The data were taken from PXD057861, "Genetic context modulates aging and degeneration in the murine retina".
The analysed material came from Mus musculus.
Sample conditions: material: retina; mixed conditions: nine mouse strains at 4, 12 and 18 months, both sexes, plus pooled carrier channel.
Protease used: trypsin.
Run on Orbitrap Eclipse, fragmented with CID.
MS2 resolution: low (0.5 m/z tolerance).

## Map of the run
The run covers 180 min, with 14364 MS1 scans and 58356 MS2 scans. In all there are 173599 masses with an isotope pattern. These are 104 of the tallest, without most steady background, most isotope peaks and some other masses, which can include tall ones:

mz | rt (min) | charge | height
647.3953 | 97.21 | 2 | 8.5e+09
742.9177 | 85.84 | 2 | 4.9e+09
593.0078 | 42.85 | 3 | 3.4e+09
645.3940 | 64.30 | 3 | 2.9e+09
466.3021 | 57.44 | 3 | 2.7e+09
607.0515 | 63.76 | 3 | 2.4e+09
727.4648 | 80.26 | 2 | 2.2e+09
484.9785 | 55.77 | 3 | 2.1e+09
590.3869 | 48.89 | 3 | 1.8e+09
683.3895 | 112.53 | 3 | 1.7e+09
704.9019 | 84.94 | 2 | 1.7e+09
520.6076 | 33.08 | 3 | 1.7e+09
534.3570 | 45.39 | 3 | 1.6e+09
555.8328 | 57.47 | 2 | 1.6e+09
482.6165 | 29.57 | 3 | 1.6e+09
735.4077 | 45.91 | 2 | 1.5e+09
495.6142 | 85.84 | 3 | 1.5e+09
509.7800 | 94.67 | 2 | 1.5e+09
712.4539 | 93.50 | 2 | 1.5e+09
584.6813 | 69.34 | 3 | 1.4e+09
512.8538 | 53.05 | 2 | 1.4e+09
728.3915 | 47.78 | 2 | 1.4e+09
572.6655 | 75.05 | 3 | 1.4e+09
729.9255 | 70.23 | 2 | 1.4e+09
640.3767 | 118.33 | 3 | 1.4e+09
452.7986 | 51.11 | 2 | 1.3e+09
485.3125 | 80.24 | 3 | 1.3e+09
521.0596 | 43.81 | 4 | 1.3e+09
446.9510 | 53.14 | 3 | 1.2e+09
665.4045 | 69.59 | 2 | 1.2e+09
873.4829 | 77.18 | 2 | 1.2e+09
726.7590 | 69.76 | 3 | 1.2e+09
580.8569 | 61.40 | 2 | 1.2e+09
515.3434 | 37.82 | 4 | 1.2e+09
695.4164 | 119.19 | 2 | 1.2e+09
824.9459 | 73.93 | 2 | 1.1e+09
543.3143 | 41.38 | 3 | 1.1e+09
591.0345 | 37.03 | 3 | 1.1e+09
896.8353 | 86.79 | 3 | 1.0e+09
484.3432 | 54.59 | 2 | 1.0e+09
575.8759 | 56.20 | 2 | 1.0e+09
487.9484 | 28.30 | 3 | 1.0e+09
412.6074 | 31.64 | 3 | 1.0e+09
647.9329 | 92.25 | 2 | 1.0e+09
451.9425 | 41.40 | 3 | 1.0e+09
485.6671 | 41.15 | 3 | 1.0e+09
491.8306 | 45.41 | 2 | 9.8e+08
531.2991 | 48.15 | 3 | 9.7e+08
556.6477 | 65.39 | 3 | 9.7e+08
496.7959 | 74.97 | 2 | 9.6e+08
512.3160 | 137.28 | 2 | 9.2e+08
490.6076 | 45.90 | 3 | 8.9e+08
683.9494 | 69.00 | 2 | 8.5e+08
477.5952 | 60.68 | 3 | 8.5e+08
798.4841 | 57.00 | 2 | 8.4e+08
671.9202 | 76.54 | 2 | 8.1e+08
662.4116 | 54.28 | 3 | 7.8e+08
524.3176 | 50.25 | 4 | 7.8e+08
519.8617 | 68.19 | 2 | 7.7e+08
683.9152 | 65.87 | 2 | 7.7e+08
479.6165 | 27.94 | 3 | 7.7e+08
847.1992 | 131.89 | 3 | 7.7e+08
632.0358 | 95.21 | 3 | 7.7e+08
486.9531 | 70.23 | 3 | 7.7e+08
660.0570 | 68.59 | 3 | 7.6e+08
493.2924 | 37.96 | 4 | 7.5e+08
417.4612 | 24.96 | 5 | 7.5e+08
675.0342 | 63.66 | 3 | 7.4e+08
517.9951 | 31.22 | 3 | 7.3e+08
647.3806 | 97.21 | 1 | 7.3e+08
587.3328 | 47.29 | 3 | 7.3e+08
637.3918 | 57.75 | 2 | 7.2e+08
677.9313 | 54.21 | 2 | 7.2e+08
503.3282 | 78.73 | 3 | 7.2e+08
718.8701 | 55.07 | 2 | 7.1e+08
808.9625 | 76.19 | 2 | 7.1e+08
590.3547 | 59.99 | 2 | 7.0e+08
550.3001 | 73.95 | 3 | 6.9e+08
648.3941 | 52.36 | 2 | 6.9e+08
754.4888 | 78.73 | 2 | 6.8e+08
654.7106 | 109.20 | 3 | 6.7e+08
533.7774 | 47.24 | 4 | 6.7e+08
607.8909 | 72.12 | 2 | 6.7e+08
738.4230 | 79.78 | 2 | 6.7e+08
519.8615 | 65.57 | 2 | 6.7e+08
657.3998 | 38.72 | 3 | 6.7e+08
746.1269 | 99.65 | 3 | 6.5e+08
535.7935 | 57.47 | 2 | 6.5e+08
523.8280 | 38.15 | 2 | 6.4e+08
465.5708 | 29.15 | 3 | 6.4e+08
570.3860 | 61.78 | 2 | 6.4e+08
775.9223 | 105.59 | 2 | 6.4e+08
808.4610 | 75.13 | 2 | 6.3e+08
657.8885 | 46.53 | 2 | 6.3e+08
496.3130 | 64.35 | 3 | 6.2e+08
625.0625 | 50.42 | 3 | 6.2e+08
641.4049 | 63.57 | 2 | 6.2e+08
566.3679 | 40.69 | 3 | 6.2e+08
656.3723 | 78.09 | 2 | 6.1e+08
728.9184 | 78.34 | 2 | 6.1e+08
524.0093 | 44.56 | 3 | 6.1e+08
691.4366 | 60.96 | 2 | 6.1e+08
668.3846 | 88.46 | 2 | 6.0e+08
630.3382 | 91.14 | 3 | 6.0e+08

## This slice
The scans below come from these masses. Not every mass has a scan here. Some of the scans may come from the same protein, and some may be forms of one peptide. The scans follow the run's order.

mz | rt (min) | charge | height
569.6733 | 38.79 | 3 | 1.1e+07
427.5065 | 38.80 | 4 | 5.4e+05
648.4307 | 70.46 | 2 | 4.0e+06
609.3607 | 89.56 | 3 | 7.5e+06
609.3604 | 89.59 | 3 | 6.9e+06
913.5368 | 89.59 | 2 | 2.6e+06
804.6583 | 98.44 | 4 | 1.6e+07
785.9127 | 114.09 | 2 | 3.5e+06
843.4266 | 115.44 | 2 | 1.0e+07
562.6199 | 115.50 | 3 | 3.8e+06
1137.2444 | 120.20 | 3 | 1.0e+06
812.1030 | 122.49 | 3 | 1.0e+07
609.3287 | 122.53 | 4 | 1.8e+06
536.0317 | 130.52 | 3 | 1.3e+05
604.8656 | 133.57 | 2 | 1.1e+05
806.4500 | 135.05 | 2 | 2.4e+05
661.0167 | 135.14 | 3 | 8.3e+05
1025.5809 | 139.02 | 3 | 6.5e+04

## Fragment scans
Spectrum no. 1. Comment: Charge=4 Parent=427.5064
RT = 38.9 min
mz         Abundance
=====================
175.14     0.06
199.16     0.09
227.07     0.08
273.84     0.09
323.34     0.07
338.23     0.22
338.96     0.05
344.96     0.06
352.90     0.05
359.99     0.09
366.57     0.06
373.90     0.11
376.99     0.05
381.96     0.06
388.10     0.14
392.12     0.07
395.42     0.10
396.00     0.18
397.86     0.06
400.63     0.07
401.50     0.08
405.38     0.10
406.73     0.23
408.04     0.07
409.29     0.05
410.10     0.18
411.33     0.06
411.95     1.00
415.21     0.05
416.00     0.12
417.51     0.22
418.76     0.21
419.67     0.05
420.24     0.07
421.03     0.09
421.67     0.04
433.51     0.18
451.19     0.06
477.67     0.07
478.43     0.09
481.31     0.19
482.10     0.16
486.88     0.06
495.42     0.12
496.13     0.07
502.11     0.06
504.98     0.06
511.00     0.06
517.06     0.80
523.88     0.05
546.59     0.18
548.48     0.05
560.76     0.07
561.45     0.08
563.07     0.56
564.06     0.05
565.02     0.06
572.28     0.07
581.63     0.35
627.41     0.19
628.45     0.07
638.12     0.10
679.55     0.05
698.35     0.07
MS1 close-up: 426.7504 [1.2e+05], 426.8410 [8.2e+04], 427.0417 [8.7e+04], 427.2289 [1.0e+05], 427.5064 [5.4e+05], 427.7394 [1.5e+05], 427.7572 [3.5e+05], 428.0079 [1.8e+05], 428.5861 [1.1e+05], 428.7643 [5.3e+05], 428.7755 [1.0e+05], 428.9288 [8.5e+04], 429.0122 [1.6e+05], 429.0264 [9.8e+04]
Fragment matches: 175.14 -> y1; 373.90 -> b4 2+; 388.10 -> y7 3+; 405.38 -> a1; 417.51 -> y4 2+; 481.31 -> y5 2+; 517.06 -> y6 2+; 581.63 -> y7 2+; 638.12 -> y8 2+
Possible peptides: {"(+304.21)-QIEAQEK(+304.21)PR": "99%"}
From: Spectrin beta chain, non-erythrocytic 1 (Sptbn1, Q62261)

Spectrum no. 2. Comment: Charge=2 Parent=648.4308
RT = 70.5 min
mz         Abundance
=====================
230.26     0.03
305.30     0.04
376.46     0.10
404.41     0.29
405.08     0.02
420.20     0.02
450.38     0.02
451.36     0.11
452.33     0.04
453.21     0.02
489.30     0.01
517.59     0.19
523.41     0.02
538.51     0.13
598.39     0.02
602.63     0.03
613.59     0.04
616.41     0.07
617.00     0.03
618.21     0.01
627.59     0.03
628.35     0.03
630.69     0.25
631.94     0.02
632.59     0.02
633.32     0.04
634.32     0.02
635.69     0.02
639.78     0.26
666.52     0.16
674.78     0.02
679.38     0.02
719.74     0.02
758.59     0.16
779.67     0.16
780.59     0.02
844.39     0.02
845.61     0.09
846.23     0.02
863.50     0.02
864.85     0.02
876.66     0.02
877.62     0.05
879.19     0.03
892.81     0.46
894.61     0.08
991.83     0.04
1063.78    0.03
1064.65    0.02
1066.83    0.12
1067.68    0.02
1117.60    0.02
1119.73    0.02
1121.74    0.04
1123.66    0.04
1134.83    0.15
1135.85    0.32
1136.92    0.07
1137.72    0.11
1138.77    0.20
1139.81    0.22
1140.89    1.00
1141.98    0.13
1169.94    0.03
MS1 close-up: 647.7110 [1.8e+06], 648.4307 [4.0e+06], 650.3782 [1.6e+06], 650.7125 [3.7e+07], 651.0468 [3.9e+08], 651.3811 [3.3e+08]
Fragment matches: nothing assigned
Possible peptides: no confident match

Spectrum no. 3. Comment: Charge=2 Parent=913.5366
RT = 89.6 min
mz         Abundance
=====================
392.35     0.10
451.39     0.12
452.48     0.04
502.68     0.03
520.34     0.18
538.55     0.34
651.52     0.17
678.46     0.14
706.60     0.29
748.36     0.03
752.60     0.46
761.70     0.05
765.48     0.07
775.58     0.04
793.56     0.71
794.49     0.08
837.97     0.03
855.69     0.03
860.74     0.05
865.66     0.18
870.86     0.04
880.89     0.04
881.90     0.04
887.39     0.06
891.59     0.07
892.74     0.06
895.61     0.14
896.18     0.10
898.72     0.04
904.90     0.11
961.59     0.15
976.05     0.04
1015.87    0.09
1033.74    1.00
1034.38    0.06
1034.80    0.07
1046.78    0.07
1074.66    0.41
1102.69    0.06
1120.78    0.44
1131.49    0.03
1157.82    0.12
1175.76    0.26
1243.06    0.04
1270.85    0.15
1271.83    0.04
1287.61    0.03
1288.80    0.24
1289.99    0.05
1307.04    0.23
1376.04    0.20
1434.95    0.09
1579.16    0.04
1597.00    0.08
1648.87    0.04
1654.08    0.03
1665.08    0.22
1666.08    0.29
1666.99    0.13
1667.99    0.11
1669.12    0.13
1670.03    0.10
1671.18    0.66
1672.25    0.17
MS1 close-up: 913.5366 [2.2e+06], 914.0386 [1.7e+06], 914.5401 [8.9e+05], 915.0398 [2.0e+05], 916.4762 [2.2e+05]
Fragment matches: 392.35 -> b1; 451.39 -> y1; 452.48 -> y1 13C; 520.34 -> b2; 538.55 -> y2; 651.52 -> y3; 678.46 -> a3; 706.60 -> b3; 752.60 -> y4; 765.48 -> a4; 775.58 -> b4-H2O; 793.56 -> b4; 794.49 -> b4 13C; 865.66 -> y5; 904.90 -> p-H2O 2+; 961.59 -> b6; 1033.74 -> y7; 1074.66 -> b7; 1102.69 -> y8-H2O; 1120.78 -> y8; 1157.82 -> b8-H2O; 1175.76 -> b8; 1270.85 -> b9-H2O; 1288.80 -> b9; 1289.99 -> b9 13C; 1307.04 -> y9; 1434.95 -> y10
Possible peptides: {"(+304.21)-SQWSPALTISK(+304.21)": "99%"}
From: Ubiquitin-conjugating enzyme E2 D2 (Ube2d2, P62838) (or a close relative)

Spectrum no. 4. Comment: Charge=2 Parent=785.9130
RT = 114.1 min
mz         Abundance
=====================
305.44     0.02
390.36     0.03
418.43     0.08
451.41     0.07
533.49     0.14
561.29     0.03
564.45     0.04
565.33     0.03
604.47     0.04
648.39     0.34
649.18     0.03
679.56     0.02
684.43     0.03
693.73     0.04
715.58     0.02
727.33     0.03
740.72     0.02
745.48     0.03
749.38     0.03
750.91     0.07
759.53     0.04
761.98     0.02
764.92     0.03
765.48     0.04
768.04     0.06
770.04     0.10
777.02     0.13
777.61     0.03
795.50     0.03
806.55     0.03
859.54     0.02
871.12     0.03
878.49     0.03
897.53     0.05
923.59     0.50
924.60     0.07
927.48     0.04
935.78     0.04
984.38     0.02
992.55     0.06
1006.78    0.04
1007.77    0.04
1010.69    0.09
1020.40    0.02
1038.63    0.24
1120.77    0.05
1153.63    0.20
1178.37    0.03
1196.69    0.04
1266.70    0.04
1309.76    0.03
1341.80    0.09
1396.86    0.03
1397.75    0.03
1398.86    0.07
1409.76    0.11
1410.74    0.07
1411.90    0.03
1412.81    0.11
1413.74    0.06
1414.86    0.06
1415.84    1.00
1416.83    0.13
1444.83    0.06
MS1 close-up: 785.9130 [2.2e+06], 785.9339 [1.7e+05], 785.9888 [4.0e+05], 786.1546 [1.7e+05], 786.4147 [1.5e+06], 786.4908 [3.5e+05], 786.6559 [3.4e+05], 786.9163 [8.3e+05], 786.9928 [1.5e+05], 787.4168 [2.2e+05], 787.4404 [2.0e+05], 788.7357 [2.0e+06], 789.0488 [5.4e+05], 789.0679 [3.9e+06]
Fragment matches: 390.36 -> a1; 418.43 -> b1; 533.49 -> b2; 561.29 -> y4; 648.39 -> y5 or b3; 759.53 -> y6-NH3; 777.02 -> p-H2O 2+; 795.50 -> b4; 923.59 -> y7; 924.60 -> y7 13C; 992.55 -> b6-H2O; 1010.69 -> b6; 1038.63 -> y8; 1153.63 -> y9; 1196.69 -> b7; 1309.76 -> b8; 1396.86 -> b9; 1397.75 -> b9 13C
Possible peptides: {"(+304.21)-LDDFQSWLSR": "99%"}
From: Spectrin beta chain, non-erythrocytic 1 (Sptbn1, Q62261)

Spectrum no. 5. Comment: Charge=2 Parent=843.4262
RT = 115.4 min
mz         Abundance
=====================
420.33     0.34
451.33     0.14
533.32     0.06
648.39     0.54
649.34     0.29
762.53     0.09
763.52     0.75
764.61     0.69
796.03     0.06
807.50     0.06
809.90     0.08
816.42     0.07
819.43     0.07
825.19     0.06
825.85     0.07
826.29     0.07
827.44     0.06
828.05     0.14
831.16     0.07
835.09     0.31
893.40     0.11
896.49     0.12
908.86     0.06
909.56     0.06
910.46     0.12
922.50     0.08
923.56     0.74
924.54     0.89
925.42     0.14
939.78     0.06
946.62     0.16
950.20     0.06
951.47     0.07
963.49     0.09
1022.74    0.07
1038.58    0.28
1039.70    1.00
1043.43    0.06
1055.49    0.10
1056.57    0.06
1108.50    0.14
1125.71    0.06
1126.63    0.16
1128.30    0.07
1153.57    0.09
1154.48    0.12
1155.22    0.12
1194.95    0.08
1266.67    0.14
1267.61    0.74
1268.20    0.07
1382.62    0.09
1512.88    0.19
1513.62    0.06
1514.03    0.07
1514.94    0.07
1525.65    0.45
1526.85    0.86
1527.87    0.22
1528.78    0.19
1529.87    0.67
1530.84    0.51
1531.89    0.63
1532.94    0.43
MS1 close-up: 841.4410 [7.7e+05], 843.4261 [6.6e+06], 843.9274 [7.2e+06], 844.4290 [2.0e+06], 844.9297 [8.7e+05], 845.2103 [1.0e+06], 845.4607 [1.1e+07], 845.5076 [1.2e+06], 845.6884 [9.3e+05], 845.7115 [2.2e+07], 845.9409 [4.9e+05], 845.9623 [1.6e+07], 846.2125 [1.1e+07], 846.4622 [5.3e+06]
Against scan 4, the neutral mass is about 115.03 Da heavier. The peaks in common include scan 4's y7 and y9. Shifted by that mass: scan 4's b1 to 533.32 (b2 here), b4 to 910.46 (b5 here), b6 to 1125.71 (b7 here).
Fragment matches: 420.33 -> b1; 533.32 -> b2; 648.39 -> y5 or b3; 763.52 -> b4; 910.46 -> b5; 923.56 -> y7; 1038.58 -> y8 or b6; 1108.50 -> b7-NH3; 1125.71 -> b7; 1153.57 -> y9; 1266.67 -> y10
Possible peptides: {"(+304.21)-DLDDFQSWLSR": "99%"}
From: Spectrin beta chain, non-erythrocytic 1 (Sptbn1, Q62261)

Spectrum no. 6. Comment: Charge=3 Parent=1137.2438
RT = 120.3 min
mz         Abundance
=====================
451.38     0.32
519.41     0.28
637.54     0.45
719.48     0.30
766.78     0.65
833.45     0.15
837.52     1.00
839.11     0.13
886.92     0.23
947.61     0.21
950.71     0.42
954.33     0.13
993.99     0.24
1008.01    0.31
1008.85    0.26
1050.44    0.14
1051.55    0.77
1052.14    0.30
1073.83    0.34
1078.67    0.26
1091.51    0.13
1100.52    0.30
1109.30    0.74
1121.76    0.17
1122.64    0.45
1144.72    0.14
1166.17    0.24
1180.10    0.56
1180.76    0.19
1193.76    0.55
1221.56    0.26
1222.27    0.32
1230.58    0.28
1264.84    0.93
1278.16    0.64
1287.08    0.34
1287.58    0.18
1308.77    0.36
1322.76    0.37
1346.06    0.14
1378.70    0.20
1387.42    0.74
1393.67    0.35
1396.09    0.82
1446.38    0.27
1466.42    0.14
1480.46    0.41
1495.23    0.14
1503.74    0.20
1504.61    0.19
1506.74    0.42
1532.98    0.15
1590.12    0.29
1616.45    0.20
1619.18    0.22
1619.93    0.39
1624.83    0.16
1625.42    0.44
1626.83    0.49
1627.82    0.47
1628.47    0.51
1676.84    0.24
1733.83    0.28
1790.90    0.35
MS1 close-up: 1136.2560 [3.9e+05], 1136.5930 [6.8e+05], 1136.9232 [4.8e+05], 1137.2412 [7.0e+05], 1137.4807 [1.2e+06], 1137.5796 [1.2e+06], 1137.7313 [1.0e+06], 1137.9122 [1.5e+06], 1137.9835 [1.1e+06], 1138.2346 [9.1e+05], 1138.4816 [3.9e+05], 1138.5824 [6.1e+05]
Fragment matches: 451.38 -> y1; 519.41 -> b2; 637.54 -> y2; 719.48 -> b4; 766.78 -> y3 or y11 2+; 833.45 -> b5; 837.52 -> y4; 839.11 -> y13 2+; 947.61 -> b6; 950.71 -> y5; 1008.01 -> b16 2+; 1051.55 -> y6 or b17 2+; 1073.83 -> y17 2+; 1078.67 -> b7; 1100.52 -> b18-H2O 2+ or b18-NH3 2+; 1109.30 -> b18 2+; 1122.64 -> y7; 1144.72 -> b19 2+; 1180.10 -> b20 2+; 1193.76 -> y8; 1221.56 -> b21-H2O 2+; 1230.58 -> b21 2+; 1264.84 -> b9; 1287.08 -> b22 2+; 1308.77 -> y9; 1322.76 -> b23 2+; 1346.06 -> y22 2+; 1387.42 -> b24 2+; 1393.67 -> b10; 1396.09 -> y23 2+ or y10; 1446.38 -> y24 2+; 1480.46 -> b25 2+; 1503.74 -> y25 2+; 1506.74 -> b11; 1532.98 -> y11; 1590.12 -> y12; 1619.93 -> b12; 1676.84 -> y13; 1733.83 -> b13; 1790.90 -> y14
Possible peptides: {"(+304.21)-VDTVNNMADELINSGHSDAATIAEWK(+304.21)": "99%"}
From: Spectrin beta chain, non-erythrocytic 1 (Sptbn1, Q62261)

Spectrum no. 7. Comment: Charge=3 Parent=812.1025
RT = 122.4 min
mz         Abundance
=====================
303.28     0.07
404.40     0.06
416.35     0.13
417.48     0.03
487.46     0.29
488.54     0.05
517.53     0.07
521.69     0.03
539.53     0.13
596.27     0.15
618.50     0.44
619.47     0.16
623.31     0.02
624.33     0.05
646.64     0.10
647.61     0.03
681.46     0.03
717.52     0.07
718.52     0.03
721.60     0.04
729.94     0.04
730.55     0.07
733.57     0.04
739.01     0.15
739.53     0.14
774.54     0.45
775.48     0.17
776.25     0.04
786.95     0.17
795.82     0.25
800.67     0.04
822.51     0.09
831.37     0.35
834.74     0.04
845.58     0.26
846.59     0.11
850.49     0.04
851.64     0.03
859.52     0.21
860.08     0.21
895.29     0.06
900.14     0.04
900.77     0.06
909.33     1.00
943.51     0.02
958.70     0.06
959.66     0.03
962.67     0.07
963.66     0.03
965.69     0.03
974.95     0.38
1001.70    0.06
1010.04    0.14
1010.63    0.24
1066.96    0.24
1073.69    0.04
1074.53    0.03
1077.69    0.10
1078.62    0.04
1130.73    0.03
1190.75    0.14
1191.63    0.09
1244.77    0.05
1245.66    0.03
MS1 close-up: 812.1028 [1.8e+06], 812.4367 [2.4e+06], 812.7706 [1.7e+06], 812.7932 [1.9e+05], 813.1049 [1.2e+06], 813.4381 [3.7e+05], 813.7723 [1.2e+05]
Fragment matches: 303.28 -> y2; 404.40 -> b1; 416.35 -> y3; 417.48 -> y3 13C; 487.46 -> y4; 488.54 -> y4 13C; 517.53 -> b2; 539.53 -> b7 2+; 618.50 -> y5 or a3; 646.64 -> b3; 647.61 -> b3 13C; 681.46 -> b10 2+; 717.52 -> y6; 718.52 -> y6 13C; 729.94 -> b11-H2O 2+; 733.57 -> b4; 739.01 -> b11 2+; 774.54 -> y7; 775.48 -> y7 13C; 795.82 -> b12 2+; 831.37 -> b13 2+; 834.74 -> b5; 845.58 -> y8; 846.59 -> y8 13C; 859.52 -> b14 2+; 895.29 -> y17 2+; 900.14 -> b15-H2O 2+; 909.33 -> b15 2+; 958.70 -> y9; 962.67 -> b6; 963.66 -> b6 13C; 965.69 -> b16-H2O 2+; 974.95 -> b16 2+; 1010.04 -> b17 2+; 1066.96 -> b18 2+; 1073.69 -> y10; 1074.53 -> y10 13C; 1077.69 -> b7; 1078.62 -> b7 13C; 1130.73 -> b19 2+; 1190.75 -> b8; 1191.63 -> b8 13C; 1244.77 -> y12; 1245.66 -> y12 13C
Possible peptides: {"(+304.21)-VIESTQDLGNDLAGVMALQR": "99%"}
From: Spectrin beta chain, non-erythrocytic 1 (Sptbn1, Q62261)

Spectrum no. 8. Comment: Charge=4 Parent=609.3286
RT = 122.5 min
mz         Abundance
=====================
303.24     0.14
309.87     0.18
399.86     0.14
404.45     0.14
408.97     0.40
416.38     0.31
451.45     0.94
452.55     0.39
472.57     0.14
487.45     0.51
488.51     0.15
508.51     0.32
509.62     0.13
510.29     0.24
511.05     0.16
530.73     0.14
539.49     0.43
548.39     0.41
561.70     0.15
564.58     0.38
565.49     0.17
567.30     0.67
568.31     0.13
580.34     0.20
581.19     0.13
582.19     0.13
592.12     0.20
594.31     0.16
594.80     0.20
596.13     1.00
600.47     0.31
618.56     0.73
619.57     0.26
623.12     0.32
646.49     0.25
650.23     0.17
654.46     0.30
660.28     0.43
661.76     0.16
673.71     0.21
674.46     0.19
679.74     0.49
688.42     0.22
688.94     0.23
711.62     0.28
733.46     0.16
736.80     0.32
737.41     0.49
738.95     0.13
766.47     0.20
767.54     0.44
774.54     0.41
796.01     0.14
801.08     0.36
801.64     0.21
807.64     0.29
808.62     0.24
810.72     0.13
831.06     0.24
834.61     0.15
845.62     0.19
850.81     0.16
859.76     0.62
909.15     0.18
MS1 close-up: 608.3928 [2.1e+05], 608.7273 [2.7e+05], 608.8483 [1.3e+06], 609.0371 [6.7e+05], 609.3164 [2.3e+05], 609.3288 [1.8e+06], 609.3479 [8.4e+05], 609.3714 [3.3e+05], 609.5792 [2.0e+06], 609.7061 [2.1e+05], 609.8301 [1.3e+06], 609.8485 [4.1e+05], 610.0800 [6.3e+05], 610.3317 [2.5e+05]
Same neutral mass as scan 7, at another charge and at about the same time. The peaks in common include scan 7's b13 2+, b14 2+, b15 2+, y2, y3, y4, y7 and y8.
Fragment matches: 303.24 -> y2; 404.45 -> b1; 416.38 -> y3; 487.45 -> y4; 488.51 -> y4 13C; 594.80 -> y11 2+; 600.47 -> y5-H2O; 618.56 -> y5 or a3; 623.12 -> y12 2+; 646.49 -> b3; 679.74 -> y13 2+; 733.46 -> b4; 736.80 -> y14 2+; 738.95 -> b11 2+; 774.54 -> y7; 801.08 -> y15 2+; 831.06 -> b13 2+; 834.61 -> b5; 845.62 -> y8; 859.76 -> b14 2+; 909.15 -> b15 2+
Possible peptides: {"(+304.21)-VIESTQDLGNDLAGVMALQR": "99%"}
From: Spectrin beta chain, non-erythrocytic 1 (Sptbn1, Q62261)

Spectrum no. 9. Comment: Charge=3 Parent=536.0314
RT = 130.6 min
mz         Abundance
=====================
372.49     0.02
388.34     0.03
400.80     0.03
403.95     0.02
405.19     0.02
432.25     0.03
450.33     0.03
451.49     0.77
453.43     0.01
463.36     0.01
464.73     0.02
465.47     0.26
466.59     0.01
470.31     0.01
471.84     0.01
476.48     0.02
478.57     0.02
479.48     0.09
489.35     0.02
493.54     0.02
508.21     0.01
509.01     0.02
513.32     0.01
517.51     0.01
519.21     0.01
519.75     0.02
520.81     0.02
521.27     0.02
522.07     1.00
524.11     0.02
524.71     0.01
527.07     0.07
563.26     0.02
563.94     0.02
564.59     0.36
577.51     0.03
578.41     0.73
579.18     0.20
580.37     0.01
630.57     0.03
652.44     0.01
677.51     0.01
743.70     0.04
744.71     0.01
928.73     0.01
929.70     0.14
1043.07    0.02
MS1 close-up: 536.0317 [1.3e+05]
Fragment matches: 372.49 -> b4 2+; 400.80 -> b5 2+; 432.25 -> y5 2+; 451.49 -> y1; 465.47 -> b6 2+; 522.07 -> b7 2+; 564.59 -> y2; 578.41 -> b8 2+; 630.57 -> b3; 743.70 -> b4; 744.71 -> b4 13C; 929.70 -> b6
Possible peptides: {"(+304.21)-VLIIGELLK(+304.21)": "99%"}
From: T-complex protein 1 subunit zeta (Cct6a, P80317) (or a close relative)

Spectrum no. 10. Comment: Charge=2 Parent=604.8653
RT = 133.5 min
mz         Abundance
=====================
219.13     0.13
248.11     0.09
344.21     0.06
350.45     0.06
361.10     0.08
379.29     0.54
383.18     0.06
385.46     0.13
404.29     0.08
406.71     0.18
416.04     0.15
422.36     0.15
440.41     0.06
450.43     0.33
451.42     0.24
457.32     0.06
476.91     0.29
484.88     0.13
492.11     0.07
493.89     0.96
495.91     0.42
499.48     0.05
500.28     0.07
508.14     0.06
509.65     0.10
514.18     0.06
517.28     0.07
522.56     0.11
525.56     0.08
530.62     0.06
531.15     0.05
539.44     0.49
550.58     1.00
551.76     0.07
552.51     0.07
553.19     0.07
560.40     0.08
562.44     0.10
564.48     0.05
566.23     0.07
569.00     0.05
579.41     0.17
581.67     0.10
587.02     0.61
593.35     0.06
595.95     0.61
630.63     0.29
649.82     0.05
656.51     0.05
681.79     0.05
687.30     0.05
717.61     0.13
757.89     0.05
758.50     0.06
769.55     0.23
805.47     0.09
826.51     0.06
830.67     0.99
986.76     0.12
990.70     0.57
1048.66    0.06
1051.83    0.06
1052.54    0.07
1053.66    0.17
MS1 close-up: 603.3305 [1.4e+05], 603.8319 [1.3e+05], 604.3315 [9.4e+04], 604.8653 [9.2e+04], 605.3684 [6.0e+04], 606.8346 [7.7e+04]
Fragment matches: 219.13 -> y2; 379.29 -> y3; 404.29 -> b1; 499.48 -> b2-H2O; 579.41 -> y5; 595.95 -> p-H2O 2+; 630.63 -> b3; 717.61 -> b4; 805.47 -> y7; 830.67 -> b5; 990.70 -> b6
Possible peptides: {"(+304.21)-VLLSIC(+57.02)SL": "99%"}
From: Ubiquitin-conjugating enzyme E2 D2 (Ube2d2, P62838) (or a close relative)

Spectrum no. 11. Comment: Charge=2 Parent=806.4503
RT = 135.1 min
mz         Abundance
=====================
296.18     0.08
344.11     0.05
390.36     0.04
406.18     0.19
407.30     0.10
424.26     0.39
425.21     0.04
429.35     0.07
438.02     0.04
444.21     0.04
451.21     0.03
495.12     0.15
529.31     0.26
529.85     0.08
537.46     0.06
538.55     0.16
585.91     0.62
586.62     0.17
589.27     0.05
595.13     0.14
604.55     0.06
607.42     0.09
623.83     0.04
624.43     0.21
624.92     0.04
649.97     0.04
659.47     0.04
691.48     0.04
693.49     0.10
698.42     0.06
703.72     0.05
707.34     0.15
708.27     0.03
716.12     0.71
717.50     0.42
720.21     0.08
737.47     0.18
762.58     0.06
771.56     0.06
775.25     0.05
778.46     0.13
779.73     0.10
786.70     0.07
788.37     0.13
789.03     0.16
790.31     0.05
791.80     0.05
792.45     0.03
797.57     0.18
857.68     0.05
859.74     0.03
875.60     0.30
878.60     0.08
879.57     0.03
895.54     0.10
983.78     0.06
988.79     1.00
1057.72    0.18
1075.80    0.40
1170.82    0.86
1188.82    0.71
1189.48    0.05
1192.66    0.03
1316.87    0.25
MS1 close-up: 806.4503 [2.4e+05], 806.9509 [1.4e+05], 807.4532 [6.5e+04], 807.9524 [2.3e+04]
Fragment matches: 296.18 -> y2; 406.18 -> y3-H2O; 424.26 -> y3; 425.21 -> y3 13C; 537.46 -> y4; 604.55 -> b3; 607.42 -> y5-NH3; 624.43 -> y5; 717.50 -> b4; 737.47 -> y6; 786.70 -> b5-H2O; 797.57 -> p-H2O 2+; 857.68 -> b6-H2O; 875.60 -> b6; 878.60 -> y8-NH3; 879.57 -> y8-NH3 13C; 895.54 -> y8; 988.79 -> b7; 1057.72 -> b8-H2O; 1075.80 -> b8; 1170.82 -> b9-H2O; 1188.82 -> b9; 1192.66 -> y11; 1316.87 -> b10
Possible peptides: {"(+304.21)-DALLSALSIQNY": "99%"}
From: Spectrin beta chain, non-erythrocytic 1 (Sptbn1, Q62261)

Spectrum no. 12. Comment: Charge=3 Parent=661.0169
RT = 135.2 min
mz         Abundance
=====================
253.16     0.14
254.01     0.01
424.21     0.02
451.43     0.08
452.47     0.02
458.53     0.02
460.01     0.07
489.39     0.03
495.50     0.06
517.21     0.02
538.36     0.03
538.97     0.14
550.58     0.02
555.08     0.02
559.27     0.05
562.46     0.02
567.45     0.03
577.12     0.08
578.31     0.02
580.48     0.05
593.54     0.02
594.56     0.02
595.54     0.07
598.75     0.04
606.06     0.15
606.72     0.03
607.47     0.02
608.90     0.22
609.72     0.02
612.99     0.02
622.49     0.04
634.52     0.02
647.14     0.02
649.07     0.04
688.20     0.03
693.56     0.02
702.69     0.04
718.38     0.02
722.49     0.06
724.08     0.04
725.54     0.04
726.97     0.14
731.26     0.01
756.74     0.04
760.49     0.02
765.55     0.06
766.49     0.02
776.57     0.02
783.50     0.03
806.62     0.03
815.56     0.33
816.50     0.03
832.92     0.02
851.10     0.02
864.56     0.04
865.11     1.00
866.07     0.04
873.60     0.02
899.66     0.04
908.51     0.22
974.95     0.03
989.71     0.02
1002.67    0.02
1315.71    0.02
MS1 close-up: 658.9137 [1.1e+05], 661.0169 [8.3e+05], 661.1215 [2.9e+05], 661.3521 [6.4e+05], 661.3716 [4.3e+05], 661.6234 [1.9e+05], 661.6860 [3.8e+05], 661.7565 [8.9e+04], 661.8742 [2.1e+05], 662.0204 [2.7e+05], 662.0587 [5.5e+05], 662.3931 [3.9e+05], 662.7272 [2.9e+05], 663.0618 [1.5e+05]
Fragment matches: 253.16 -> y2; 495.50 -> b8 2+; 538.36 -> y4; 608.90 -> b10 2+; 722.49 -> b12 2+; 765.55 -> y6; 766.49 -> y6 13C; 806.62 -> b13-H2O 2+; 815.56 -> b13 2+; 864.56 -> y7; 865.11 -> b14 2+; 899.66 -> b15-H2O 2+; 908.51 -> b15 2+; 989.71 -> b8; 1315.71 -> b11
Possible peptides: {"(+304.21)-GSTPEAAAQVVQWVSF": "90%"}
From: Elongation factor 1-gamma (Eef1g, Q9D8N0)

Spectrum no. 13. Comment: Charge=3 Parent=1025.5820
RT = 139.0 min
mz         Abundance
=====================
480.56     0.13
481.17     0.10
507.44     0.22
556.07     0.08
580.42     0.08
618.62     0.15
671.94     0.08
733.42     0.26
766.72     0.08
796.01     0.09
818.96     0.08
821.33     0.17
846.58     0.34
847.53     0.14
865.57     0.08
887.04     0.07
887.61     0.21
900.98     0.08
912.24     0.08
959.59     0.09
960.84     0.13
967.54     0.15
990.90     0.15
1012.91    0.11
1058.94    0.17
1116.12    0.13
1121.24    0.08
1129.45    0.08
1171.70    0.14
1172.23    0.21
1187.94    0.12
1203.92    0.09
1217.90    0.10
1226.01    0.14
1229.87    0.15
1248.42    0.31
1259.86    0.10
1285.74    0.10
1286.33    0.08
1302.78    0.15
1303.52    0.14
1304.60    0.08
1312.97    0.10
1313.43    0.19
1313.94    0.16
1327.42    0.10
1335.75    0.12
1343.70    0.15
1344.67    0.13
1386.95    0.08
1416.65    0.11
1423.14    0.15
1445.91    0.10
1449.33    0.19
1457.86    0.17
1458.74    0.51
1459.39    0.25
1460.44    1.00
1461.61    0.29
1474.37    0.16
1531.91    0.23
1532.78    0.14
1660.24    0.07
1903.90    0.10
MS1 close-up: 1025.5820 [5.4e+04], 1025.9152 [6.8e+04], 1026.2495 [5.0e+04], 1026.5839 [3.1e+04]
Fragment matches: 480.56 -> b6 2+; 580.42 -> y2; 618.62 -> b3; 733.42 -> b4; 766.72 -> y8 2+; 846.58 -> b5; 847.53 -> b5 13C; 887.04 -> y10 2+; 900.98 -> b14-H2O 2+; 959.59 -> b6; 1012.91 -> y3; 1058.94 -> y13 2+ or b7; 1171.70 -> y15 2+; 1187.94 -> b8; 1248.42 -> b17 2+; 1285.74 -> y17 2+; 1302.78 -> b9; 1312.97 -> b18 2+; 1343.70 -> y6; 1344.67 -> y6 13C; 1531.91 -> y8; 1532.78 -> y8 13C; 1660.24 -> y9
Possible peptides: {"(+304.21)-TVLDLIVEDLQSTSEDK(+304.21)EK(+304.21)": "99%"}
From: Protein virilizer homolog (Virma, A2AIV2)

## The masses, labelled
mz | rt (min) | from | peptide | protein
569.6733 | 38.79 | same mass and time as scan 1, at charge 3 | (+304.21)-QIEAQEK(+304.21)PR | Sptbn1
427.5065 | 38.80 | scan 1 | (+304.21)-QIEAQEK(+304.21)PR | Sptbn1
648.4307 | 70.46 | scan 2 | not assigned | -
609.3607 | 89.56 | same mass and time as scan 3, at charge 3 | (+304.21)-SQWSPALTISK(+304.21) | Ube2d2 (or a close relative)
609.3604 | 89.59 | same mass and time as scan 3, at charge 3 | (+304.21)-SQWSPALTISK(+304.21) | Ube2d2 (or a close relative)
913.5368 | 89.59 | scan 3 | (+304.21)-SQWSPALTISK(+304.21) | Ube2d2 (or a close relative)
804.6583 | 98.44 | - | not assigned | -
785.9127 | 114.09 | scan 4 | (+304.21)-LDDFQSWLSR | Sptbn1
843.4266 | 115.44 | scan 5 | (+304.21)-DLDDFQSWLSR | Sptbn1
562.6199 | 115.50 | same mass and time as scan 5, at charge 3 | (+304.21)-DLDDFQSWLSR | Sptbn1
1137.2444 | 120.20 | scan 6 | (+304.21)-VDTVNNMADELINSGHSDAATIAEWK(+304.21) | Sptbn1
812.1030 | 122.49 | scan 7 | (+304.21)-VIESTQDLGNDLAGVMALQR | Sptbn1
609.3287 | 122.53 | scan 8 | (+304.21)-VIESTQDLGNDLAGVMALQR | Sptbn1
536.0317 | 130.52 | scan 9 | (+304.21)-VLIIGELLK(+304.21) | Cct6a (or a close relative)
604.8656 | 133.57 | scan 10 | (+304.21)-VLLSIC(+57.02)SL | Ube2d2 (or a close relative)
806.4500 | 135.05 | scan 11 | (+304.21)-DALLSALSIQNY | Sptbn1
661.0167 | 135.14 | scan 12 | (+304.21)-GSTPEAAAQVVQWVSF | Eef1g
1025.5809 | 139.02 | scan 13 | (+304.21)-TVLDLIVEDLQSTSEDK(+304.21)EK(+304.21) | Virma

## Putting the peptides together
- Scans 1, 4, 5, 6, 7, 8 and 11: 6 peptides of Spectrin beta chain, non-erythrocytic 1 (Sptbn1, Q62261). These scans cover residues 949-960, 977-996, 1070-1080, 1755-1780 and 1933-1941 of its 2363 residues.
- Scans 3 and 10: 2 peptides of Ubiquitin-conjugating enzyme E2 D2 (Ube2d2, P62838). These scans cover residues 91-109 of its 147 residues. Each could also come from a close relative.